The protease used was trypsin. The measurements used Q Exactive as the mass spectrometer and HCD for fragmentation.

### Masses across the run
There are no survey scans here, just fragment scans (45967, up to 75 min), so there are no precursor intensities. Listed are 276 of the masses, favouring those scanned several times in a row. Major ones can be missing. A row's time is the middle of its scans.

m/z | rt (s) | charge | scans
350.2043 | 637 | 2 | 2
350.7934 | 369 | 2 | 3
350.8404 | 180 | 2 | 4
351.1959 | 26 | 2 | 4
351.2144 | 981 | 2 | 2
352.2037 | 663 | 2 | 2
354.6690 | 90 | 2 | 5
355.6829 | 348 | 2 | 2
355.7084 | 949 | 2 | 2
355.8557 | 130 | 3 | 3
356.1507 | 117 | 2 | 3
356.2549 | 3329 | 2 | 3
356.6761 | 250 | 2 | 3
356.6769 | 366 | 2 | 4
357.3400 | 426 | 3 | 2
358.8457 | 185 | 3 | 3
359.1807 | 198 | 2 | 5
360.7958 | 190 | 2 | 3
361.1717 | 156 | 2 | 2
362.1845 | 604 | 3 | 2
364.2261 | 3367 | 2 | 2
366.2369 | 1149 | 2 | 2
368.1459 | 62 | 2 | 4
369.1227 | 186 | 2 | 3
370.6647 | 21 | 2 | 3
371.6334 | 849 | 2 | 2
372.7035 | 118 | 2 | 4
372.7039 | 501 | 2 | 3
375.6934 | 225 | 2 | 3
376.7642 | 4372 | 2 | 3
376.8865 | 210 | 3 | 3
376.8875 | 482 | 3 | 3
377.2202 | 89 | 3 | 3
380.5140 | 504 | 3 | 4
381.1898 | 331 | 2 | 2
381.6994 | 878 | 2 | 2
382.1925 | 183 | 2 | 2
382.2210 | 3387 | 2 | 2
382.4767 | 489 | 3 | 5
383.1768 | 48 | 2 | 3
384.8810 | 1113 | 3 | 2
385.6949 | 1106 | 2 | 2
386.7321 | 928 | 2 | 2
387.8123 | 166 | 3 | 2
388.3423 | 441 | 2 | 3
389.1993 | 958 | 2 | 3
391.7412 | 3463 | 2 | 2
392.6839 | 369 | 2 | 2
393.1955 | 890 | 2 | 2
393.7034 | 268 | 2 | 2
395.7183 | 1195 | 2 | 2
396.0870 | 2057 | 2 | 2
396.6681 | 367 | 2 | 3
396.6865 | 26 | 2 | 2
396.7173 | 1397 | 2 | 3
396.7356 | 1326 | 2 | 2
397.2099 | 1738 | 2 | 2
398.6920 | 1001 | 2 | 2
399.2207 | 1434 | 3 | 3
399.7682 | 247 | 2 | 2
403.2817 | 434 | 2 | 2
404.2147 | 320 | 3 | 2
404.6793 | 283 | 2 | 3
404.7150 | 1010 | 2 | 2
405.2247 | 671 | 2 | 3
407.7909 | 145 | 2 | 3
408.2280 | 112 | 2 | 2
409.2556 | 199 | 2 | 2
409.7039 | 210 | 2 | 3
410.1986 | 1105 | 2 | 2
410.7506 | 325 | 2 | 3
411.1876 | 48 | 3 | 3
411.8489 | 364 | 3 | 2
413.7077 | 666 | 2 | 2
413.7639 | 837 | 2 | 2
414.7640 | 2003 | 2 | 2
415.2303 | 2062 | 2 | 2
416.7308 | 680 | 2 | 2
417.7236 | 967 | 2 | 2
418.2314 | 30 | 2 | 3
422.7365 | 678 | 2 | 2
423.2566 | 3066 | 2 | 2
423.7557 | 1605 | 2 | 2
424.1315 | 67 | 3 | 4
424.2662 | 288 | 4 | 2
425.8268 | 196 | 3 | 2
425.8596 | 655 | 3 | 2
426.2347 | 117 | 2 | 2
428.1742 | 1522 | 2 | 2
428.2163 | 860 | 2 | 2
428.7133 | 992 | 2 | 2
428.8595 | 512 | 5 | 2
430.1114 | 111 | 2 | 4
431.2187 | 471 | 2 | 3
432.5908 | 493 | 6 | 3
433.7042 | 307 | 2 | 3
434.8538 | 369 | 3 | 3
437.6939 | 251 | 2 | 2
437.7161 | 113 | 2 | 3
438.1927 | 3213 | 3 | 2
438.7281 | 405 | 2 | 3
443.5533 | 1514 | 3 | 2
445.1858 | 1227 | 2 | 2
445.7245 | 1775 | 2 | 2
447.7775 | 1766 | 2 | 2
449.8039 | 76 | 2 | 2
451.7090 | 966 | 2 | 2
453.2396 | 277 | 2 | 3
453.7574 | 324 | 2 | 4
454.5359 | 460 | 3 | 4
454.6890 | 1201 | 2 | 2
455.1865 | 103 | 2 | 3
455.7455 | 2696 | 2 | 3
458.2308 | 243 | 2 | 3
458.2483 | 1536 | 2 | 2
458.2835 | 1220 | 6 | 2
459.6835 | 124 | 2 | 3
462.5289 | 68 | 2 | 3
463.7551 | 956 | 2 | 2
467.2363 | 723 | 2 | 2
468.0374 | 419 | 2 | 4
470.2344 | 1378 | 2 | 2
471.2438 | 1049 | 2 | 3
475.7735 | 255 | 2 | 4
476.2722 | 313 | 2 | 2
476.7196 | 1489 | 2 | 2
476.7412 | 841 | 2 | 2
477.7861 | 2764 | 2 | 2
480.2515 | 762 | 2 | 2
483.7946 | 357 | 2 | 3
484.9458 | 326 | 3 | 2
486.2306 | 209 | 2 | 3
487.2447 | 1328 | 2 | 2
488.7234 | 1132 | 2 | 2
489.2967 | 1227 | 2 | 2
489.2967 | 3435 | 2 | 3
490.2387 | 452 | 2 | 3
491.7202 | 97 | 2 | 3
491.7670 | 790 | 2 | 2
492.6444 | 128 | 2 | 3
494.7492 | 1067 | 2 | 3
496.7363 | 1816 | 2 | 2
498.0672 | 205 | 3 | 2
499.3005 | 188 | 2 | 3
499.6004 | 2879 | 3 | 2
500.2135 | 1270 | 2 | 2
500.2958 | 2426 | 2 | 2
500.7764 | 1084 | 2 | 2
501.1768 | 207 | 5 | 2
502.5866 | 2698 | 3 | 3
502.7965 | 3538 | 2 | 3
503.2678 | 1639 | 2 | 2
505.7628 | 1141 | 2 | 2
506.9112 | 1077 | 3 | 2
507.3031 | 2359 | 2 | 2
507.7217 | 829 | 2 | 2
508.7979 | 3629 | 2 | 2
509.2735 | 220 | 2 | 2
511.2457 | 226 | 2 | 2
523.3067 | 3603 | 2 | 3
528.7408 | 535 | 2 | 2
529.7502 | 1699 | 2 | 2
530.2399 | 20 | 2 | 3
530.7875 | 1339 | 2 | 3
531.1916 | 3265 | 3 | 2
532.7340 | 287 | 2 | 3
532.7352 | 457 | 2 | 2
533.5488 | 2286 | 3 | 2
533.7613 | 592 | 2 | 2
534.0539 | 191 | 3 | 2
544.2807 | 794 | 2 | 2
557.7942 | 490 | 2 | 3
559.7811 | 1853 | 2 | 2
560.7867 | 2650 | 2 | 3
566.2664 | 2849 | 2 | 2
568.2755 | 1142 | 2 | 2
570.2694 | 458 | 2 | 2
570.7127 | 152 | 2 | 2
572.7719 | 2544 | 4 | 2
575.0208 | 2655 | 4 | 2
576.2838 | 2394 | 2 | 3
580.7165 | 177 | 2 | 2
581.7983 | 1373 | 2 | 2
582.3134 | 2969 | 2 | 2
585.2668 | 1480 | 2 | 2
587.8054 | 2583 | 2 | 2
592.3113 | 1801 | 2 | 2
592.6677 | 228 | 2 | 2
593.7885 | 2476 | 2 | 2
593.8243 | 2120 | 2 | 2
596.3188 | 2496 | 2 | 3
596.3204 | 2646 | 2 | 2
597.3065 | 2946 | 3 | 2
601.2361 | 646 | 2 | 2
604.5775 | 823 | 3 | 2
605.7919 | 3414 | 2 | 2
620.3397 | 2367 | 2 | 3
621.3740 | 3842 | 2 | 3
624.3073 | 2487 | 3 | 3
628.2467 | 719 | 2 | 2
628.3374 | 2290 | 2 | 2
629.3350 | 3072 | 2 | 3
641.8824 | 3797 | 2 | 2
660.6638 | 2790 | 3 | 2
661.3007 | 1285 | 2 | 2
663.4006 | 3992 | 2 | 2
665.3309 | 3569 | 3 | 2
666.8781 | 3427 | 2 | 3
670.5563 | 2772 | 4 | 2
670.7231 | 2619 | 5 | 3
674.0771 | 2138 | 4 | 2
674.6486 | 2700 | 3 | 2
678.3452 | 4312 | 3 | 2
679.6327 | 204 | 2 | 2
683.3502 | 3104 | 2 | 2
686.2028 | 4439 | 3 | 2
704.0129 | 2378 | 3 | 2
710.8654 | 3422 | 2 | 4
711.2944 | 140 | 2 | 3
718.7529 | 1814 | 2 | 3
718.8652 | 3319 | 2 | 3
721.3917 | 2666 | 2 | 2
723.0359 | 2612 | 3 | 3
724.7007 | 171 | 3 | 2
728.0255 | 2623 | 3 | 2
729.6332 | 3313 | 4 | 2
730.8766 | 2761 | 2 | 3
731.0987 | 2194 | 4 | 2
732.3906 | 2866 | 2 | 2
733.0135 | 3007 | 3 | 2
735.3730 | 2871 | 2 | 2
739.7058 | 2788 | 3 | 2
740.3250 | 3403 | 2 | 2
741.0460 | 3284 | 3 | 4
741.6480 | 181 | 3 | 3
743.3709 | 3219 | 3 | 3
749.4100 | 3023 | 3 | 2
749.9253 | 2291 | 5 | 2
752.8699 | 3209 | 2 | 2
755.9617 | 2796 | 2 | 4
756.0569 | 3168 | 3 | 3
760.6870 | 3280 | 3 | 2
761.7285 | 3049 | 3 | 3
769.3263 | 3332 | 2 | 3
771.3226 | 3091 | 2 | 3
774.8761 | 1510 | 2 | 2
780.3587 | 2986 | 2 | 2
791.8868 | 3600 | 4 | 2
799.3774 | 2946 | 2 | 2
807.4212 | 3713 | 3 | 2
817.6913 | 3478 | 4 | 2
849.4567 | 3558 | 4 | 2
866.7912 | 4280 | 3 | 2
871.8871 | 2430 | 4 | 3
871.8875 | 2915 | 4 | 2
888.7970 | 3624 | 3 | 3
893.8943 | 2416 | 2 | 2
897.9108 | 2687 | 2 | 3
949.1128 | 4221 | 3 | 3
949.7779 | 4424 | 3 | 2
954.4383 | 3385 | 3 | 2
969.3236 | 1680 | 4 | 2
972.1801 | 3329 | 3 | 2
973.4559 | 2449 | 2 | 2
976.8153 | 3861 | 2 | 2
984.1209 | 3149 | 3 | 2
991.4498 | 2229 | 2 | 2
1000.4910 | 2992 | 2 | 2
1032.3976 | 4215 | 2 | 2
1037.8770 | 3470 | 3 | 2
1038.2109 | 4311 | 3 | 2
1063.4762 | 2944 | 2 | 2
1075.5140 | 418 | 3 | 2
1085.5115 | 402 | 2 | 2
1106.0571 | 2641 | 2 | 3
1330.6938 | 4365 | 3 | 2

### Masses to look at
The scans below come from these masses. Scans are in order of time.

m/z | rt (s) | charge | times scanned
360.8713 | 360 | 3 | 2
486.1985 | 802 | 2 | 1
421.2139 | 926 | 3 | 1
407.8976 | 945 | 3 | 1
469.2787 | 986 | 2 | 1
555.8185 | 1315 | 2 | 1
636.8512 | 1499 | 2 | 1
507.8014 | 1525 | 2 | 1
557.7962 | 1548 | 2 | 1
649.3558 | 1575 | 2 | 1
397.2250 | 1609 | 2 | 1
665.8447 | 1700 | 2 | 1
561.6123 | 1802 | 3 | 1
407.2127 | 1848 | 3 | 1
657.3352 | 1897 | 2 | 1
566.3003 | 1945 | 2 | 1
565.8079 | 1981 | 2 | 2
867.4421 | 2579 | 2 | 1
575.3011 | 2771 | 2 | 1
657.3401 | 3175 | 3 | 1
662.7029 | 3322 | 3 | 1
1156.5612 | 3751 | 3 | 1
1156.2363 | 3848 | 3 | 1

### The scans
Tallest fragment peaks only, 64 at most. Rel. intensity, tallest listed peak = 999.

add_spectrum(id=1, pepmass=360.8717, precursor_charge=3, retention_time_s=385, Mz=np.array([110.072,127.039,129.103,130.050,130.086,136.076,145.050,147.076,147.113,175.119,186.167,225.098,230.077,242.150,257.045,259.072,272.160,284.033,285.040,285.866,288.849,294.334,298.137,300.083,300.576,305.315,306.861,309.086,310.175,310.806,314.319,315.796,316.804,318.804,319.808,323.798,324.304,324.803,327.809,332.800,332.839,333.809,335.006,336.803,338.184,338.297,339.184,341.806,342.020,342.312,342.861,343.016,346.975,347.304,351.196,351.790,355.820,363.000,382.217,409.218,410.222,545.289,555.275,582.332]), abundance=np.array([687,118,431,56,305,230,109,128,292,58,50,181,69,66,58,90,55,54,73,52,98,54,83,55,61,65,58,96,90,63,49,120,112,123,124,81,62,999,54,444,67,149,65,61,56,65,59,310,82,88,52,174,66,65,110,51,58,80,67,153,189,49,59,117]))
Fragment matches: none made
Peptide: unassigned

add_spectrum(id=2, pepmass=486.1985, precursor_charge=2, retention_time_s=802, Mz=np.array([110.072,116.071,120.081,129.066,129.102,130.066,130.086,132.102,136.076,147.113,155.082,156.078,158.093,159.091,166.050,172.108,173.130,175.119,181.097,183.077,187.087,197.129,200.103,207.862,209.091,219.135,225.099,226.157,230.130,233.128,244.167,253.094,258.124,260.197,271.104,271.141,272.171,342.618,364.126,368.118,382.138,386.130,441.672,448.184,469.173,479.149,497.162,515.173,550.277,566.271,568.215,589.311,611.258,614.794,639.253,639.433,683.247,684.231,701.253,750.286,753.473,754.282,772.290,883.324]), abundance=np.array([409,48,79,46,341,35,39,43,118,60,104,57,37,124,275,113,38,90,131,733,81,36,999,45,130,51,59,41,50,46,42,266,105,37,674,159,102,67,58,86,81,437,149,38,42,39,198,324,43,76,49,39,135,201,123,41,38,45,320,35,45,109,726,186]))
Fragment matches:
m/z 271.104: y2+
m/z 386.130: y3+
m/z 515.173: y4+
m/z 701.253: y5+
m/z 772.290: y6+
m/z 200.103: b2+
m/z 271.141: b3+
m/z 253.094: y2-H2O+
m/z 368.118: y3-H2O+
m/z 497.162: y4-H2O+
m/z 683.247: y5-H2O+
m/z 754.282: y6-H2O+
m/z 883.324: y7-NH3+
m/z 441.672: y7-H2O++
m/z 183.077: b2-NH3+
m/z 172.108: a2+
m/z 230.130: int. AW-CO
m/z 258.124: int. AW
m/z 364.126: int. EDH-H2O
m/z 382.138: int. EDH
m/z 568.215: int. WEDH
m/z 110.072: immonium H
m/z 159.091: immonium W
Peptide: AQAWEDHD
How sure: probable, 90%
Other contenders: none close

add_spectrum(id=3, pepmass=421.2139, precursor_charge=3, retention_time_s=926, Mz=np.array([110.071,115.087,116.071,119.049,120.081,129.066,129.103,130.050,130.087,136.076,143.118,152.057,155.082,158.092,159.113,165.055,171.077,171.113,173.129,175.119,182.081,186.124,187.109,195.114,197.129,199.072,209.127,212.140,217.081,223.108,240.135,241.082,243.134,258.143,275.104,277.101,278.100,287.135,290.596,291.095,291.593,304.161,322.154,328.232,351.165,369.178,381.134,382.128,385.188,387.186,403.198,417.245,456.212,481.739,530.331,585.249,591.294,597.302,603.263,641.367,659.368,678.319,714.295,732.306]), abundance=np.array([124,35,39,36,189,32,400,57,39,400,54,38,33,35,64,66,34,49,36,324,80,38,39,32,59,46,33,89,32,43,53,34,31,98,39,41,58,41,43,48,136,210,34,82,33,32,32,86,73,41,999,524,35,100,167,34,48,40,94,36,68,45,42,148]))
Fragment matches:
m/z 175.119: y1+
m/z 304.161: y2+
m/z 417.245: y3+
m/z 209.127: y3++
m/z 530.331: y4+
m/z 659.368: y5+
m/z 258.143: b2+
m/z 387.186: b3+
m/z 603.263: b5+
m/z 732.306: b6+
m/z 158.092: y1-NH3+
m/z 287.135: y2-NH3+
m/z 641.367: y5-H2O+
m/z 240.135: b2-H2O+
m/z 369.178: b3-H2O+
m/z 456.212: b4-H2O+
m/z 585.249: b5-H2O+
m/z 714.295: b6-H2O+
Peptide: KEESEEILER
How sure: confident, 99%
Other contenders: none close

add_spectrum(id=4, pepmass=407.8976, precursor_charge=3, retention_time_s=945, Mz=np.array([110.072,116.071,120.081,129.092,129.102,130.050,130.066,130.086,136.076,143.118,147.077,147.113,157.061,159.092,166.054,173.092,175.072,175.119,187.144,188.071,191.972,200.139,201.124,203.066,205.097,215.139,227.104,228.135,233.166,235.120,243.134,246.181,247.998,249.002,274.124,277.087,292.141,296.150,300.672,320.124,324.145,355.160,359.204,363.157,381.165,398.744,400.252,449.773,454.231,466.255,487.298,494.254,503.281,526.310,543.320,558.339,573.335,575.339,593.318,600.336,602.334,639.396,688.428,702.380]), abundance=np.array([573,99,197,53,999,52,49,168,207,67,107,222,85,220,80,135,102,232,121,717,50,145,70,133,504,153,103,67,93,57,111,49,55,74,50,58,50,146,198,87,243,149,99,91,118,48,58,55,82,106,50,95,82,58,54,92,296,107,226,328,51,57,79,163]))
Fragment matches:
m/z 147.113: y1+
m/z 246.181: y2+
m/z 503.281: y4+
m/z 600.336: y5+
m/z 300.672: y5++
m/z 449.773: y8++
m/z 324.145: b2+
m/z 381.165: b3+
m/z 494.254: b4+
m/z 129.102: y1-H2O+
m/z 130.086: y1-NH3+
m/z 363.157: b3-H2O+
m/z 702.380: b6-NH3+
m/z 296.150: a2+
m/z 466.255: a4+
m/z 355.160: int. PEQ
m/z 454.231: int. PEQV
m/z 110.072: immonium H
m/z 159.092: immonium W
Peptide: HWGIKPEQVK
How sure: confident, 99%
Other contenders: none close

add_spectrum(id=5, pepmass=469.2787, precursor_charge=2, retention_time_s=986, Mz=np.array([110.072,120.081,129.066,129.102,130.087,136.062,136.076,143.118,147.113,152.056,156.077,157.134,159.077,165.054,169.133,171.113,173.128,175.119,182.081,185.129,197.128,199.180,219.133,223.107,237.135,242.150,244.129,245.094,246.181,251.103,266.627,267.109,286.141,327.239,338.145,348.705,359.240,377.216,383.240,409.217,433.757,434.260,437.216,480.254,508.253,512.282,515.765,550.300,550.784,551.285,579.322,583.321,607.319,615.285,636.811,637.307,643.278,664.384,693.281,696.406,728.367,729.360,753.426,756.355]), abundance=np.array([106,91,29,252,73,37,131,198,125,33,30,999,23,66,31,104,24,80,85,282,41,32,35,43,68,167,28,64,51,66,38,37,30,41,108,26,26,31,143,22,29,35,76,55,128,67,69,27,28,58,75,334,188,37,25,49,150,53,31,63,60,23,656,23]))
Fragment matches:
m/z 147.113: y1+
m/z 246.181: y2+
m/z 383.240: y3+
m/z 512.282: y4+
m/z 583.321: y5+
m/z 696.406: y6+
m/z 348.705: y6++
m/z 753.426: y7+
m/z 377.216: y7++
m/z 433.757: y8++
m/z 185.129: b2+
m/z 242.150: b3+
m/z 129.102: y1-H2O+
m/z 130.087: y1-NH3+
m/z 157.134: a2+
m/z 143.118: int. LG-CO
m/z 171.113: int. LG
m/z 237.135: int. HV
m/z 267.109: int. EH
m/z 338.145: int. AEH
m/z 437.216: int. AEHV
m/z 110.072: immonium H
Peptide: ALGIAEHVK
How sure: confident, 99%
Other contenders: none close

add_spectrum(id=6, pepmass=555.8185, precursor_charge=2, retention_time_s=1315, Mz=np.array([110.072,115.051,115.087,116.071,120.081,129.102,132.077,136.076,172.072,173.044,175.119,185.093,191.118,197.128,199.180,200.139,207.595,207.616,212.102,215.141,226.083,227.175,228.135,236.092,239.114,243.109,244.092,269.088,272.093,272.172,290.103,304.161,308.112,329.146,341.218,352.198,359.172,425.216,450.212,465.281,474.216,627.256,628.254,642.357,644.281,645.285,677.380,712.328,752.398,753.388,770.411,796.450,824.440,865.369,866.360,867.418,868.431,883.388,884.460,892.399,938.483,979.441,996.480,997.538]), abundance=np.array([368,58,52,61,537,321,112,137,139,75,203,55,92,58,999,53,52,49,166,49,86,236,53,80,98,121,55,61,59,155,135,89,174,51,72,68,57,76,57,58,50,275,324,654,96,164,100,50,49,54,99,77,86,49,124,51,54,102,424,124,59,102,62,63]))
Fragment matches:
m/z 175.119: y1+
m/z 304.161: y2+
m/z 642.357: y5+
m/z 770.411: y6+
m/z 884.460: y7+
m/z 997.538: y8+
m/z 227.175: b2+
m/z 341.218: b3+
m/z 752.398: y6-H2O+
m/z 753.388: y6-NH3+
m/z 199.180: a2+
Peptide: ILNQPLQER
How sure: confident, 99%
Other contenders: none close

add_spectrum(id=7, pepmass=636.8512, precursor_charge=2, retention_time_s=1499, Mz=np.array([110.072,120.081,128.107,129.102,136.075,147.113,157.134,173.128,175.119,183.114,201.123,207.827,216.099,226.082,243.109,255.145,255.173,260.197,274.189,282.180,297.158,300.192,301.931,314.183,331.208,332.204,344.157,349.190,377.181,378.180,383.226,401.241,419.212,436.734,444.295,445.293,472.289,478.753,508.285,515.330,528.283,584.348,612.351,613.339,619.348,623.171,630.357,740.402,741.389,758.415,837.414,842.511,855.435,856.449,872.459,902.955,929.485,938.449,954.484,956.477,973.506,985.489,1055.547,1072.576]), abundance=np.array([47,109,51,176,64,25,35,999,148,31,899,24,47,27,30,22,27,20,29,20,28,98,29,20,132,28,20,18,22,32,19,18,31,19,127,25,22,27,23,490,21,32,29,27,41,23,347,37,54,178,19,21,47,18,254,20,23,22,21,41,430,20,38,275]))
Fragment matches:
m/z 175.119: y1+
m/z 274.189: y2+
m/z 331.208: y3+
m/z 444.295: y4+
m/z 515.330: y5+
m/z 630.357: y6+
m/z 758.415: y7+
m/z 872.459: y8+
m/z 436.734: y8++
m/z 973.506: y9+
m/z 1072.576: y10+
m/z 201.123: b2+
m/z 300.192: b3+
m/z 401.241: b4+
m/z 314.183: y3-NH3+
m/z 741.389: y7-NH3+
m/z 855.435: y8-NH3+
m/z 956.477: y9-NH3+
m/z 1055.547: y10-NH3+
m/z 528.283: y10-NH3++
m/z 183.114: b2-H2O+
m/z 282.180: b3-H2O+
m/z 383.226: b4-H2O+
m/z 173.128: a2+
m/z 216.099: int. TN
m/z 243.109: int. NQ
m/z 344.157: int. TNQ
Peptide: TVVTNQN(deam)ALGVR
How sure: confident, 99%
Other contenders: none close

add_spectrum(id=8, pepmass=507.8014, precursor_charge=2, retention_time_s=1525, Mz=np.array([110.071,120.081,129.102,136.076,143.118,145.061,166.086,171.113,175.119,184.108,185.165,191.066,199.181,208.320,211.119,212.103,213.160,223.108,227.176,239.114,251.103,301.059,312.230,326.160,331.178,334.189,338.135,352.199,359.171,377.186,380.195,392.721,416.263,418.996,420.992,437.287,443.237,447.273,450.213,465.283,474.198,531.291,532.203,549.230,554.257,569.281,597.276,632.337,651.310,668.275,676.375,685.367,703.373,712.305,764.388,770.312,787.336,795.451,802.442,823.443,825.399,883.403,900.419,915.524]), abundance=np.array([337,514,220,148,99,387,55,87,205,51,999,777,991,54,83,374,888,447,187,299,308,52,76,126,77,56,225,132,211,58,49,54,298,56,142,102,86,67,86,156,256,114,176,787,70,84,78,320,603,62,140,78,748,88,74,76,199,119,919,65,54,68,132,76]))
Fragment matches:
m/z 175.119: y1+
m/z 416.263: y4+
m/z 531.291: y5+
m/z 632.337: y6+
m/z 703.373: y7+
m/z 802.442: y8+
m/z 915.524: y9+
m/z 213.160: b2+
m/z 312.230: b3+
m/z 685.367: y7-H2O+
m/z 392.721: y8-H2O++
m/z 185.165: a2+
Peptide: VLVATDVAAR
How sure: confident, 99%
Other contenders: none close

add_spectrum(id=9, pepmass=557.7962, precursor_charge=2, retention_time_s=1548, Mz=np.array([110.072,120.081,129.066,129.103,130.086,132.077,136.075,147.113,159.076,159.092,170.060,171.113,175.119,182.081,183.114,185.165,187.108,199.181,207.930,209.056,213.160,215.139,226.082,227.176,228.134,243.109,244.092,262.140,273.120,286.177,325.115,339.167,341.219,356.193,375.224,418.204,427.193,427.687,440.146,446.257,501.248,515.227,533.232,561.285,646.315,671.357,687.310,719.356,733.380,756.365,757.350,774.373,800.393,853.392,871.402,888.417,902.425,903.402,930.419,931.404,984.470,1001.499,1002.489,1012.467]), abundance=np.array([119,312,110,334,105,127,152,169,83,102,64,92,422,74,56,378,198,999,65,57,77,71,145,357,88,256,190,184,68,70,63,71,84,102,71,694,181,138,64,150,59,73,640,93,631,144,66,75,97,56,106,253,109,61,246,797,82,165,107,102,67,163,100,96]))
Fragment matches:
m/z 175.119: y1+
m/z 418.204: y4+
m/z 533.232: y5+
m/z 646.315: y6+
m/z 774.373: y7+
m/z 888.417: y8+
m/z 1001.499: y9+
m/z 227.176: b2+
m/z 341.219: b3+
m/z 273.120: y2-NH3+
m/z 756.365: y7-H2O+
m/z 757.350: y7-NH3+
m/z 984.470: y9-NH3+
m/z 199.181: a2+
m/z 129.066: int. GA
m/z 228.134: int. LN
m/z 243.109: int. NQ
m/z 244.092: int. DGA
m/z 356.193: int. LNQ
Peptide: LLNQLDGADR
How sure: confident, 99%
Other contenders: none close

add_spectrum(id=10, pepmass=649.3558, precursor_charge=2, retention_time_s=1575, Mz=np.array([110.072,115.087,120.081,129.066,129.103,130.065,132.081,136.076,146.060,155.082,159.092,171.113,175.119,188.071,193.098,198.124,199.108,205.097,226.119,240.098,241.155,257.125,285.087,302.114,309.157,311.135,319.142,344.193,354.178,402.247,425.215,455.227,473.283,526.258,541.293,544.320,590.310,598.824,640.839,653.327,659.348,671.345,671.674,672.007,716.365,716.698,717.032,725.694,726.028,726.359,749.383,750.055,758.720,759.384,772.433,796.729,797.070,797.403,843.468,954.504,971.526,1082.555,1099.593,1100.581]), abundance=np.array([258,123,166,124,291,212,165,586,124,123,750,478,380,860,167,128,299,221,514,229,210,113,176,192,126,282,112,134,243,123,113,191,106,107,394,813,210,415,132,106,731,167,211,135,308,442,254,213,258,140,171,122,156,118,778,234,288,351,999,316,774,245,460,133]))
Fragment matches:
m/z 175.119: y1+
m/z 402.247: y3+
m/z 473.283: y4+
m/z 544.320: y5+
m/z 659.348: y6+
m/z 772.433: y7+
m/z 843.468: y8+
m/z 971.526: y9+
m/z 1099.593: y10+
m/z 598.824: y11++
m/z 199.108: b2+
m/z 455.227: b4+
m/z 526.258: b5+
m/z 954.504: y9-NH3+
m/z 1082.555: y10-NH3+
m/z 541.293: y10-H2O++
m/z 590.310: y11-NH3++
m/z 309.157: b3-H2O+
m/z 171.113: a2+
m/z 640.839: p-NH3++
m/z 198.124: int. PQ-CO
m/z 226.119: int. PQ
m/z 257.125: int. QQ
m/z 354.178: int. PQQ
m/z 425.215: int. PQQA
m/z 653.327: int. PQQALD
Peptide: TPQQALDAAVQR
How sure: probable, 90%
Other contenders: none close

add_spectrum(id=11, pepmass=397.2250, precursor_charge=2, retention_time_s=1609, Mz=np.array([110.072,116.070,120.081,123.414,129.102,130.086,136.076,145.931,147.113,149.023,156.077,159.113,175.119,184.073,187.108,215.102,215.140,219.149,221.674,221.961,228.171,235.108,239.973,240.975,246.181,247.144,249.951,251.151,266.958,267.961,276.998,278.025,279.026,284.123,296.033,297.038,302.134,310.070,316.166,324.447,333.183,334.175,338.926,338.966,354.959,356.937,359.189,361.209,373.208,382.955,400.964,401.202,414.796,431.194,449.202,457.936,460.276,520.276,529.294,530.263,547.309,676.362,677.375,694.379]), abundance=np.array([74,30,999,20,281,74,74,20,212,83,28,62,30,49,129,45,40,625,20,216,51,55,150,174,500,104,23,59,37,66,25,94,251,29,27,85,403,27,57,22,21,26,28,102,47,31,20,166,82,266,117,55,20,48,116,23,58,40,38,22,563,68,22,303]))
Fragment matches:
m/z 147.113: y1+
m/z 246.181: y2+
m/z 361.209: y3+
m/z 460.276: y4+
m/z 547.309: y5+
m/z 694.379: y6+
m/z 247.144: b2+
m/z 334.175: b3+
m/z 129.102: y1-H2O+
m/z 130.086: y1-NH3+
m/z 228.171: y2-H2O+
m/z 529.294: y5-H2O+
m/z 676.362: y6-H2O+
m/z 316.166: b3-H2O+
m/z 530.263: b5-H2O+
m/z 219.149: a2+
m/z 159.113: int. SV-CO
m/z 187.108: int. SV
m/z 215.102: int. VD
m/z 235.108: int. FS
m/z 284.123: int. SVD-H2O
m/z 302.134: int. SVD
m/z 401.202: int. SVDV
m/z 449.202: int. FSVD
m/z 120.081: immonium F
Peptide: VFSVDVK
How sure: confident, 98%
Other contenders: none close

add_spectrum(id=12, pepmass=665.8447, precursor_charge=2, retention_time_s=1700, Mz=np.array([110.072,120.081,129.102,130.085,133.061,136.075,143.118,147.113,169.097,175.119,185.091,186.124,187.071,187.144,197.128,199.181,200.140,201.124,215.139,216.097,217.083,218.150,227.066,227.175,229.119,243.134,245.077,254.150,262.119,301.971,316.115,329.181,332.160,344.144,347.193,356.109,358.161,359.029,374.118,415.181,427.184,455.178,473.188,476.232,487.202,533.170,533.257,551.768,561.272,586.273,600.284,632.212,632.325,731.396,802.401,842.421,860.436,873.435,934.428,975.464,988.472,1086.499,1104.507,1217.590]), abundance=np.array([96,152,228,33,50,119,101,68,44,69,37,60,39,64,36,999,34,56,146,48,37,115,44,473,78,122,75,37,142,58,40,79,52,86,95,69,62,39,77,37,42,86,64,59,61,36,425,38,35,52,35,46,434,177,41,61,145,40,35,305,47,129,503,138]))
Fragment matches:
m/z 147.113: y1+
m/z 218.150: y2+
m/z 347.193: y3+
m/z 476.232: y4+
m/z 533.257: y5+
m/z 632.325: y6+
m/z 731.396: y7+
m/z 860.436: y8+
m/z 975.464: y9+
m/z 1104.507: y10+
m/z 1217.590: y11+
m/z 227.175: b2+
m/z 600.284: b5+
m/z 129.102: y1-H2O+
m/z 130.085: y1-NH3+
m/z 200.140: y2-H2O+
m/z 201.124: y2-NH3+
m/z 329.181: y3-H2O+
m/z 842.421: y8-H2O+
m/z 1086.499: y10-H2O+
m/z 199.181: a2+
m/z 187.071: int. GE
m/z 215.139: int. LE-CO
m/z 217.083: int. ED-CO
m/z 227.066: int. ED-H2O
m/z 229.119: int. EV
m/z 243.134: int. LE
m/z 245.077: int. ED
m/z 316.115: int. GEE
m/z 344.144: int. DEV
m/z 356.109: int. EDE-H2O
m/z 358.161: int. LED
m/z 374.118: int. EDE
m/z 415.181: int. VGEE
m/z 473.188: int. EDEV
m/z 487.202: int. LEDE
Peptide: ILEDEVVGEEAK
How sure: confident, 99%
Other contenders: none close

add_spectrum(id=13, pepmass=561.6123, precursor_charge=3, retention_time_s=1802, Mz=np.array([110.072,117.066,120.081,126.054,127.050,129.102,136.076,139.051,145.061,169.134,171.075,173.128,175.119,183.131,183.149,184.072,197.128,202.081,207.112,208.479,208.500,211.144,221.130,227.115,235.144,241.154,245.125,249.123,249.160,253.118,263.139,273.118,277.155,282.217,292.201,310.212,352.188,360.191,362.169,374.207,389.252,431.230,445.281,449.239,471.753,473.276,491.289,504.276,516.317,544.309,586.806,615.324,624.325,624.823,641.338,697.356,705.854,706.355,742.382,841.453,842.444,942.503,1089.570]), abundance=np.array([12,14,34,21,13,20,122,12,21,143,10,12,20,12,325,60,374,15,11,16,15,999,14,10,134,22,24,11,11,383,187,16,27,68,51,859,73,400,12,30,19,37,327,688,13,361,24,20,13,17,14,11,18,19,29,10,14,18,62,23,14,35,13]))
Fragment matches:
m/z 175.119: y1+
m/z 389.252: y3+
m/z 504.276: y4+
m/z 641.338: y5+
m/z 742.382: y6+
m/z 841.453: y7+
m/z 942.503: y8+
m/z 471.753: y8++
m/z 1089.570: y9+
m/z 624.325: y11++
m/z 705.854: y12++
m/z 145.061: b2+
m/z 202.081: b3+
m/z 273.118: b4+
m/z 586.806: y10-H2O++
m/z 615.324: y11-H2O++
m/z 127.050: b2-H2O+
m/z 184.072: b3-H2O+
m/z 117.066: a2+
m/z 245.125: a4+
m/z 110.072: immonium H
m/z 120.081: immonium F
m/z 136.076: immonium Y
m/z 624.823: y11++ isotope
m/z 706.355: y12++ isotope
Peptide: GSGAYGTFTVTHDITR
How sure: probable, 90%
Other contenders: none close

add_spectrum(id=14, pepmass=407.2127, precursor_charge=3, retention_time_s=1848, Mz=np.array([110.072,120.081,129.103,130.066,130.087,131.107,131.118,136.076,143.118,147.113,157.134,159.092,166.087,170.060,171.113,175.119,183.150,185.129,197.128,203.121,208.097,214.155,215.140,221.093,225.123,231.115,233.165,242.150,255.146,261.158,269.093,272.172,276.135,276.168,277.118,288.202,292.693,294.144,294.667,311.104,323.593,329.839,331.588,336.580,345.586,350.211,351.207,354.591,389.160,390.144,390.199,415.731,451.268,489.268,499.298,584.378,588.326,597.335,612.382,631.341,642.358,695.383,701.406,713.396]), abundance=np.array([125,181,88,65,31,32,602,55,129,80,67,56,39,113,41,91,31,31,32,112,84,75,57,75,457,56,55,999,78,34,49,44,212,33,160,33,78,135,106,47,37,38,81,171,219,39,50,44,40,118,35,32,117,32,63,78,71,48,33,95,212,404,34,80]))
Fragment matches:
m/z 175.119: y1+
m/z 288.202: y2+
m/z 451.268: y3+
m/z 588.326: y4+
m/z 294.667: y4++
m/z 701.406: y5+
m/z 351.207: y5++
m/z 415.731: y6++
m/z 489.268: y7++
m/z 110.072: immonium H
m/z 120.081: immonium F
m/z 136.076: immonium Y
Peptide: NQFELHYLR
How sure: probable, 90%
Other contenders: none close

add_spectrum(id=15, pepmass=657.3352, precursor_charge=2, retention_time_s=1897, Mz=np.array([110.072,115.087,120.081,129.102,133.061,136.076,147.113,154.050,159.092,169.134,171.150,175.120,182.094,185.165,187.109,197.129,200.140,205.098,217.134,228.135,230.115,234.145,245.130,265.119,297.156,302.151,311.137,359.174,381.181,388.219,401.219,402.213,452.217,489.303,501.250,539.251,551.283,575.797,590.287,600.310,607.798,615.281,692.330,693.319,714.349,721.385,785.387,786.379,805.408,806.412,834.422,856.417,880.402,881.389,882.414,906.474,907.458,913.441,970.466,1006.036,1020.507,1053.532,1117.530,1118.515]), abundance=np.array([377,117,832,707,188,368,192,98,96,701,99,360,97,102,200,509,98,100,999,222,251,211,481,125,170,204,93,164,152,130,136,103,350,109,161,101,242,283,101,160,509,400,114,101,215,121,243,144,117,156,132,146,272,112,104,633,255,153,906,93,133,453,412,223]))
Fragment matches:
m/z 147.113: y1+
m/z 234.145: y2+
m/z 381.181: y3+
m/z 452.217: y4+
m/z 615.281: y5+
m/z 714.349: y6+
m/z 785.387: y7+
m/z 856.417: y8+
m/z 913.441: y9+
m/z 970.466: y10+
m/z 1117.530: y11+
m/z 607.798: y12++
m/z 197.129: b2+
m/z 401.219: b4+
m/z 600.310: b7+
m/z 129.102: y1-H2O+
m/z 388.219: y4-CH4SO+
m/z 551.283: y5-CH4SO+
m/z 721.385: y7-CH4SO+
m/z 906.474: y10-CH4SO+
m/z 1053.532: y11-CH4SO+
m/z 575.797: y12-CH4SO++
m/z 169.134: a2+
m/z 205.098: int. FG
m/z 217.134: int. PF-CO
m/z 245.130: int. PF
m/z 302.151: int. PFG
m/z 359.174: int. PFGG
m/z 120.081: immonium F
m/z 136.076: immonium Y
Peptide: VPFGGAAVYAM(ox)SK
How sure: likely, 75%
Other contenders: VPFGGAAVYSMSK (unlikely, 20%)

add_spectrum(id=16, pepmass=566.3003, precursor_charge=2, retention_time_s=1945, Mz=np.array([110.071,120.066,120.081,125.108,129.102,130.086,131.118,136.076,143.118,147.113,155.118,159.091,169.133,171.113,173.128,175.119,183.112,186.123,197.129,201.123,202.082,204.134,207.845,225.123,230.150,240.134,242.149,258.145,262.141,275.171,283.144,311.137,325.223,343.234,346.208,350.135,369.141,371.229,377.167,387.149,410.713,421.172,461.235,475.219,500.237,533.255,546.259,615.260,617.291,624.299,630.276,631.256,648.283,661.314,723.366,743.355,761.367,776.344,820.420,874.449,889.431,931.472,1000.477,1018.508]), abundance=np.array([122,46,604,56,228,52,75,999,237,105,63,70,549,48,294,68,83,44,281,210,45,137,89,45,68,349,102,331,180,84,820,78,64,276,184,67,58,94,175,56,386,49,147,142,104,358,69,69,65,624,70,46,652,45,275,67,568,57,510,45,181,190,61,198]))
Fragment matches:
m/z 147.113: y1+
m/z 262.141: y2+
m/z 377.167: y3+
m/z 533.255: y5+
m/z 648.283: y6+
m/z 761.367: y7+
m/z 874.449: y8+
m/z 931.472: y9+
m/z 1018.508: y10+
m/z 201.123: b2+
m/z 258.145: b3+
m/z 371.229: b4+
m/z 129.102: y1-H2O+
m/z 130.086: y1-NH3+
m/z 630.276: y6-H2O+
m/z 631.256: y6-NH3+
m/z 743.355: y7-H2O+
m/z 183.112: b2-H2O+
m/z 240.134: b3-H2O+
m/z 173.128: a2+
m/z 230.150: a3+
m/z 343.234: a4+
m/z 387.149: int. N(deam)GVD
Peptide: LSGILN(deam)GVDDK
How sure: confident, 99%
Other contenders: none close

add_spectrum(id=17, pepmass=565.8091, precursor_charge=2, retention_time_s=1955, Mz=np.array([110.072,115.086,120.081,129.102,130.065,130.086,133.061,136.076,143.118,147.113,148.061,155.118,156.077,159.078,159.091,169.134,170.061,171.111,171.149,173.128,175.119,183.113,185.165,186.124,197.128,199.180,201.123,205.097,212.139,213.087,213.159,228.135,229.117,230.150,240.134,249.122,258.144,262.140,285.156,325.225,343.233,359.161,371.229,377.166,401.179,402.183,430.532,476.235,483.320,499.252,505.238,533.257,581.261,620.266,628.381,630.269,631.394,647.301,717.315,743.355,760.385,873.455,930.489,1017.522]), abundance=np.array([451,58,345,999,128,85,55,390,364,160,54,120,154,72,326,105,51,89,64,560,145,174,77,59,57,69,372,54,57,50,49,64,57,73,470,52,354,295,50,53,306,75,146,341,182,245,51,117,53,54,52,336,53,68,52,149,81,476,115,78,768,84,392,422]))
Against scan 16, this peptide measures about 0.98 Da lighter. Recurring here: scan 16's b2+, b3+, b4+, y1+, y2+, y3+ and y5+. Shifted by that mass: scan 16's y6+ to 647.301, y7+ to 760.385, y9+ to 930.489, y10+ to 1017.522.
Fragment matches:
m/z 147.113: y1+
m/z 262.140: y2+
m/z 377.166: y3+
m/z 476.235: y4+
m/z 533.257: y5+
m/z 647.301: y6+
m/z 760.385: y7+
m/z 930.489: y9+
m/z 1017.522: y10+
m/z 201.123: b2+
m/z 258.144: b3+
m/z 371.229: b4+
m/z 129.102: y1-H2O+
m/z 130.086: y1-NH3+
m/z 630.269: y6-NH3+
m/z 743.355: y7-NH3+
m/z 183.113: b2-H2O+
m/z 240.134: b3-H2O+
m/z 173.128: a2+
m/z 230.150: a3+
m/z 343.233: a4+
m/z 143.118: int. GI-CO
m/z 171.111: int. GI
m/z 228.135: int. LN
m/z 285.156: int. LNG
Peptide: LSGILNGVDDK
How sure: confident, 99%
Other contenders: none close

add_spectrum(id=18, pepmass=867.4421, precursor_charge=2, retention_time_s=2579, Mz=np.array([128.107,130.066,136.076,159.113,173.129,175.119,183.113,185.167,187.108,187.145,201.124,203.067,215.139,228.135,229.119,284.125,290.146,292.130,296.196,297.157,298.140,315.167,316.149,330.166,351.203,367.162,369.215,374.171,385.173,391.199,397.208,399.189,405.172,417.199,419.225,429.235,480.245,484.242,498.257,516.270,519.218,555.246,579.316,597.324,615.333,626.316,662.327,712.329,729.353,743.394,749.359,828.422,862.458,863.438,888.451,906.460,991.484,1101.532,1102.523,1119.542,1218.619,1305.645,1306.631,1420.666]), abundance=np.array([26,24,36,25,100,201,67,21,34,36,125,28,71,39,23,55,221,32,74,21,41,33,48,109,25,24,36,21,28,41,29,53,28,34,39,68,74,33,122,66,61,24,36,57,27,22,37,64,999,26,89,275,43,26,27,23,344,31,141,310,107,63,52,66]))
Fragment matches:
m/z 175.119: y1+
m/z 290.146: y2+
m/z 405.172: y3+
m/z 519.218: y4+
m/z 729.353: y6+
m/z 828.422: y7+
m/z 991.484: y8+
m/z 1119.542: y9+
m/z 1218.619: y10+
m/z 1305.645: y11+
m/z 1420.666: y12+
m/z 201.124: b2+
m/z 429.235: b4+
m/z 516.270: b5+
m/z 615.333: b6+
m/z 743.394: b7+
m/z 906.460: b8+
m/z 712.329: y6-NH3+
m/z 1101.532: y9-H2O+
m/z 1102.523: y9-NH3+
m/z 183.113: b2-H2O+
m/z 296.196: b3-H2O+
m/z 498.257: b5-H2O+
m/z 597.324: b6-H2O+
m/z 888.451: b8-H2O+
m/z 173.129: a2+
m/z 159.113: int. SV-CO
m/z 187.108: int. SV
m/z 187.145: int. TL-CO
m/z 203.067: int. DS
m/z 215.139: int. TL
m/z 228.135: int. VQ
m/z 229.119: int. LD
m/z 292.130: int. QY
m/z 297.157: int. SVQ-H2O
m/z 298.140: int. LDS-H2O
m/z 315.167: int. SVQ
m/z 316.149: int. LDS
m/z 330.166: int. TLD
m/z 391.199: int. VQY
m/z 417.199: int. TLDS
m/z 555.246: int. PINDD
m/z 136.076: immonium Y
Peptide: VTLDSVQYVPINDDR
How sure: confident, 99%
Other contenders: none close

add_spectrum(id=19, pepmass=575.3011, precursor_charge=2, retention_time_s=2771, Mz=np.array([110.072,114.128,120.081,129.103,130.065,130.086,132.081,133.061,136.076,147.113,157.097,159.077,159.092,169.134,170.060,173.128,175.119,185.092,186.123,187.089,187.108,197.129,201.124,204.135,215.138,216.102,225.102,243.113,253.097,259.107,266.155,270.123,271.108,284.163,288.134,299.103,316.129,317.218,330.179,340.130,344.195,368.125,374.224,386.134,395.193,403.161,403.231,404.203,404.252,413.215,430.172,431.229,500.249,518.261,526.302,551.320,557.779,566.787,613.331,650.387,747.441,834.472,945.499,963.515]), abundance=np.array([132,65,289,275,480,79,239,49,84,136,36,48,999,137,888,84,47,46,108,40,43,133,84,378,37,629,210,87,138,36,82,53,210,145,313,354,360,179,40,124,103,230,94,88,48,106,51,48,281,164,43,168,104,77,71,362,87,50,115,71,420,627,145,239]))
Fragment matches:
m/z 147.113: y1+
m/z 204.135: y2+
m/z 317.218: y3+
m/z 404.252: y4+
m/z 551.320: y5+
m/z 650.387: y6+
m/z 747.441: y7+
m/z 374.224: y7++
m/z 834.472: y8+
m/z 963.515: y9+
m/z 316.129: b2+
m/z 403.161: b3+
m/z 129.103: y1-H2O+
m/z 130.086: y1-NH3+
m/z 186.123: y2-H2O+
m/z 187.108: y2-NH3+
m/z 945.499: y9-H2O+
m/z 288.134: a2+
m/z 566.787: p-NH3++
m/z 157.097: int. SP-CO
m/z 169.134: int. PV-CO
m/z 173.128: int. SI-CO
m/z 185.092: int. SP
m/z 197.129: int. PV
m/z 201.124: int. SI
m/z 344.195: int. PVF
m/z 431.229: int. SPVF
m/z 120.081: immonium F
m/z 159.092: immonium W
Peptide: WESPVFSIGK
How sure: confident, 99%
Other contenders: none close

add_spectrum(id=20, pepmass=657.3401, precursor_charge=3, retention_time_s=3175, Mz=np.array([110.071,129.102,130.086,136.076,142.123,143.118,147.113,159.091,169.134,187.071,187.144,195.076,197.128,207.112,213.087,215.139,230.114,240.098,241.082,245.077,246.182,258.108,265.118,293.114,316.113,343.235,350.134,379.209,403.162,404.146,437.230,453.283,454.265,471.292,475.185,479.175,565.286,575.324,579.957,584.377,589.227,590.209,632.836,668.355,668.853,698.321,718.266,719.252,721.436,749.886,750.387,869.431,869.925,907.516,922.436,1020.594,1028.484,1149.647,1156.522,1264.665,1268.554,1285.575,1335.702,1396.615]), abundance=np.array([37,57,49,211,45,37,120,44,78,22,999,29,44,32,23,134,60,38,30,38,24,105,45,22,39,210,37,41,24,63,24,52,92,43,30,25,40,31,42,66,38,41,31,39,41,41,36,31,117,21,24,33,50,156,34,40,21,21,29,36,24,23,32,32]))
Fragment matches:
m/z 147.113: y1+
m/z 246.182: y2+
m/z 343.235: y3+
m/z 471.292: y4+
m/z 584.377: y5+
m/z 721.436: y6+
m/z 907.516: y7+
m/z 454.265: y7++
m/z 1020.594: y8+
m/z 1149.647: y9+
m/z 575.324: y9++
m/z 1264.665: y10+
m/z 632.836: y10++
m/z 1335.702: y11+
m/z 668.355: y11++
m/z 749.886: y12++
m/z 215.139: b2+
m/z 129.102: y1-H2O+
m/z 130.086: y1-NH3+
m/z 453.283: y4-H2O+
m/z 869.431: y14-H2O++
m/z 869.925: y14-NH3++
m/z 197.128: b2-H2O+
m/z 187.144: a2+
m/z 187.071: int. AD
m/z 230.114: int. QE-CO
m/z 240.098: int. QE-H2O
m/z 245.077: int. DE
m/z 258.108: int. QE
m/z 265.118: int. EY-CO
m/z 293.114: int. EY
m/z 316.113: int. ADE
m/z 350.134: int. YAD
m/z 379.209: int. HIQ
m/z 437.230: int. IWH
m/z 479.175: int. EYAD
m/z 565.286: int. WHIQ
m/z 110.071: immonium H
m/z 136.076: immonium Y
m/z 159.091: immonium W
m/z 668.853: y11++ isotope
m/z 750.387: y12++ isotope
Peptide: TIQEYADEIWHIQPVK
How sure: confident, 99%
Other contenders: none close

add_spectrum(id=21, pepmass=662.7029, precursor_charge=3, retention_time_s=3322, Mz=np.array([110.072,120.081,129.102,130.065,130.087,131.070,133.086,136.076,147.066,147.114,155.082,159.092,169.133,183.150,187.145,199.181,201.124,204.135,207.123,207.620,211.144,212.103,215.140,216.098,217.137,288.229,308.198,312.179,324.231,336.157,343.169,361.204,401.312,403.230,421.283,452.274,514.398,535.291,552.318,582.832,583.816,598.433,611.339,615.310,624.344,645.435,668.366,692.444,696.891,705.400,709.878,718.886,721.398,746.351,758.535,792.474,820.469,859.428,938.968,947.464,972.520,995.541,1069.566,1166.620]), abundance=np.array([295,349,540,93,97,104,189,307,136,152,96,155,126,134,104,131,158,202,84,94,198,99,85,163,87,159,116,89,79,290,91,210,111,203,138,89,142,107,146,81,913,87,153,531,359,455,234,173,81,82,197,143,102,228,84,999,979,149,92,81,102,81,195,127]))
Fragment matches:
m/z 147.114: y1+
m/z 204.135: y2+
m/z 403.230: y4+
m/z 615.310: y6+
m/z 746.351: y7+
m/z 859.428: y8+
m/z 972.520: y9+
m/z 1069.566: y10+
m/z 535.291: y10++
m/z 1166.620: y11+
m/z 583.816: y11++
m/z 343.169: b3+
m/z 624.344: b6+
m/z 721.398: b7+
m/z 361.204: b7++
m/z 820.469: b8+
m/z 129.102: y1-H2O+
m/z 130.087: y1-NH3+
m/z 212.103: b4-NH3++
m/z 792.474: a8+
m/z 308.198: int. PPL
m/z 324.231: int. PLL
m/z 421.283: int. PPLL
m/z 552.318: int. PPLLM
Peptide: ADRPALPVPPLLMPDAQGK
How sure: confident, 99%
Other contenders: none close

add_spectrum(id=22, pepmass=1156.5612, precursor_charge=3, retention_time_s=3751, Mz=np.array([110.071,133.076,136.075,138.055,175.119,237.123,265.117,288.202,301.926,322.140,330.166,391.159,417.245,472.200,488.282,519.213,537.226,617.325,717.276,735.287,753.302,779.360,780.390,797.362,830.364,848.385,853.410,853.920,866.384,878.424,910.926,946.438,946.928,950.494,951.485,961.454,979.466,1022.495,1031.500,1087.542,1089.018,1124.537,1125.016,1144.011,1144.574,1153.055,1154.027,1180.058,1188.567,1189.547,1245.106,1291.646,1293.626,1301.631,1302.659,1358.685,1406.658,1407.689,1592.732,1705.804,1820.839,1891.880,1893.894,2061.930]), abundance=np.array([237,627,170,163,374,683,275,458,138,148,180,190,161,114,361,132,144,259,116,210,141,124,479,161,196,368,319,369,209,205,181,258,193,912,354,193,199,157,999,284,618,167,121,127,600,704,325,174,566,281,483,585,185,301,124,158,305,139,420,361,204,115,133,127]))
Fragment matches:
m/z 175.119: y1+
m/z 288.202: y2+
m/z 417.245: y3+
m/z 488.282: y4+
m/z 617.325: y5+
m/z 780.390: y6+
m/z 950.494: y8+
m/z 1087.542: y9+
m/z 1144.574: y10+
m/z 1592.732: y14+
m/z 1705.804: y15+
m/z 853.410: y15++
m/z 1820.839: y16+
m/z 910.926: y16++
m/z 1891.880: y17+
m/z 946.438: y17++
m/z 1031.500: y19++
m/z 1089.018: y20++
m/z 1124.537: y21++
m/z 1153.055: y22++
m/z 1188.567: y23++
m/z 1245.106: y24++
m/z 1301.631: y25++
m/z 265.117: b2+
m/z 322.140: b3+
m/z 537.226: b5+
m/z 753.302: b7+
m/z 866.384: b8+
m/z 979.466: b9+
m/z 1291.646: b13+
m/z 1406.658: b14+
m/z 1022.495: y19-H2O++
m/z 1180.058: y23-NH3++
m/z 391.159: b4-H2O+
m/z 519.213: b5-H2O+
m/z 735.287: b7-H2O+
m/z 848.385: b8-H2O+
m/z 961.454: b9-H2O+
m/z 237.123: a2+
m/z 330.166: int. SEL
m/z 110.071: immonium H
m/z 136.075: immonium Y
Peptide: TYGSQSELILAGAN(deam)GLADLGEDFGHGLYEAELR
How sure: confident, 98%
Other contenders: none close

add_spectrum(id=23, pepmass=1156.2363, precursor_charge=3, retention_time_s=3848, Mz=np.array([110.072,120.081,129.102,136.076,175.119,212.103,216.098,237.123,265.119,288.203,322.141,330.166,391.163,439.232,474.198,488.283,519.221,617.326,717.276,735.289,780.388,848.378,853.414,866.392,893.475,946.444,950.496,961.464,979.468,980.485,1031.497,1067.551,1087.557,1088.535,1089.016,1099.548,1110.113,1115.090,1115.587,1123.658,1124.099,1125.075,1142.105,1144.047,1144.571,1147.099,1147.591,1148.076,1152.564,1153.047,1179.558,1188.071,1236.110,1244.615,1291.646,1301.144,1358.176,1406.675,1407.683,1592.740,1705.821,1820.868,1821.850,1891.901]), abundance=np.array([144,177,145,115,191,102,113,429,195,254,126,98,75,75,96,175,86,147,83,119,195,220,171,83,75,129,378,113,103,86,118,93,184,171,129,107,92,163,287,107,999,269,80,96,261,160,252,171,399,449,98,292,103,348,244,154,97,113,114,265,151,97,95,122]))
Compared with scan 22, this peptide measures about 0.97 Da lighter. Shared peaks include that scan's y10+, y14+, y15+, y15++, y16+, y17+, y17++ and y19++. Shifted by that mass, divided by the ion's charge: that scan's y20++ to 1088.535, y22++ to 1152.564, y23++ to 1188.071, y24++ to 1244.615, y25++ to 1301.144.
Fragment matches:
m/z 175.119: y1+
m/z 288.203: y2+
m/z 488.283: y4+
m/z 617.326: y5+
m/z 780.388: y6+
m/z 893.475: y7+
m/z 950.496: y8+
m/z 1087.557: y9+
m/z 1144.571: y10+
m/z 1406.675: y12+
m/z 1592.740: y14+
m/z 1705.821: y15+
m/z 853.414: y15++
m/z 1820.868: y16+
m/z 1891.901: y17+
m/z 946.444: y17++
m/z 1031.497: y19++
m/z 1088.535: y20++
m/z 1152.564: y22++
m/z 1188.071: y23++
m/z 1244.615: y24++
m/z 1301.144: y25++
m/z 265.119: b2+
m/z 322.141: b3+
m/z 866.392: b8+
m/z 979.468: b9+
m/z 1291.646: b13+
m/z 1144.047: y22-NH3++
m/z 1179.558: y23-NH3++
m/z 1236.110: y24-NH3++
m/z 391.163: b4-H2O+
m/z 519.221: b5-H2O+
m/z 735.289: b7-H2O+
m/z 848.378: b8-H2O+
m/z 961.464: b9-H2O+
m/z 237.123: a2+
m/z 216.098: int. SQ
m/z 330.166: int. SEL
m/z 110.072: immonium H
m/z 120.081: immonium F
m/z 136.076: immonium Y
m/z 1407.683: y12+ isotope
Peptide: TYGSQSELILAGANGLADLGEDFGHGLYEAELR
How sure: confident, 99%
Other contenders: none close

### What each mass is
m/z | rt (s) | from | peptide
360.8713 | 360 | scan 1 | unassigned
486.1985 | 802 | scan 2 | AQAWEDHD
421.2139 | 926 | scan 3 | KEESEEILER
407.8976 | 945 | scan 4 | HWGIKPEQVK
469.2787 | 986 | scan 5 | ALGIAEHVK
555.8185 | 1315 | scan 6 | ILNQPLQER
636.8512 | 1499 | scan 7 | TVVTNQN(deam)ALGVR
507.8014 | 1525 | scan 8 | VLVATDVAAR
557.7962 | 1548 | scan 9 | LLNQLDGADR
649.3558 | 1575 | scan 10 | TPQQALDAAVQR
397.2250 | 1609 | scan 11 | VFSVDVK
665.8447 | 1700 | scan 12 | ILEDEVVGEEAK
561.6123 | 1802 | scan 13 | GSGAYGTFTVTHDITR
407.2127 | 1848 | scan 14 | NQFELHYLR
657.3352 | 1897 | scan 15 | VPFGGAAVYAM(ox)SK (uncertain)
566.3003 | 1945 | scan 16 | LSGILN(deam)GVDDK
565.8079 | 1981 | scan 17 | LSGILNGVDDK
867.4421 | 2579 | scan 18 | VTLDSVQYVPINDDR
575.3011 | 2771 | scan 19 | WESPVFSIGK
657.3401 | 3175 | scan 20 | TIQEYADEIWHIQPVK
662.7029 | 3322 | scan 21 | ADRPALPVPPLLMPDAQGK
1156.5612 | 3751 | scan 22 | TYGSQSELILAGAN(deam)GLADLGEDFGHGLYEAELR
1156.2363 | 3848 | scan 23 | TYGSQSELILAGANGLADLGEDFGHGLYEAELR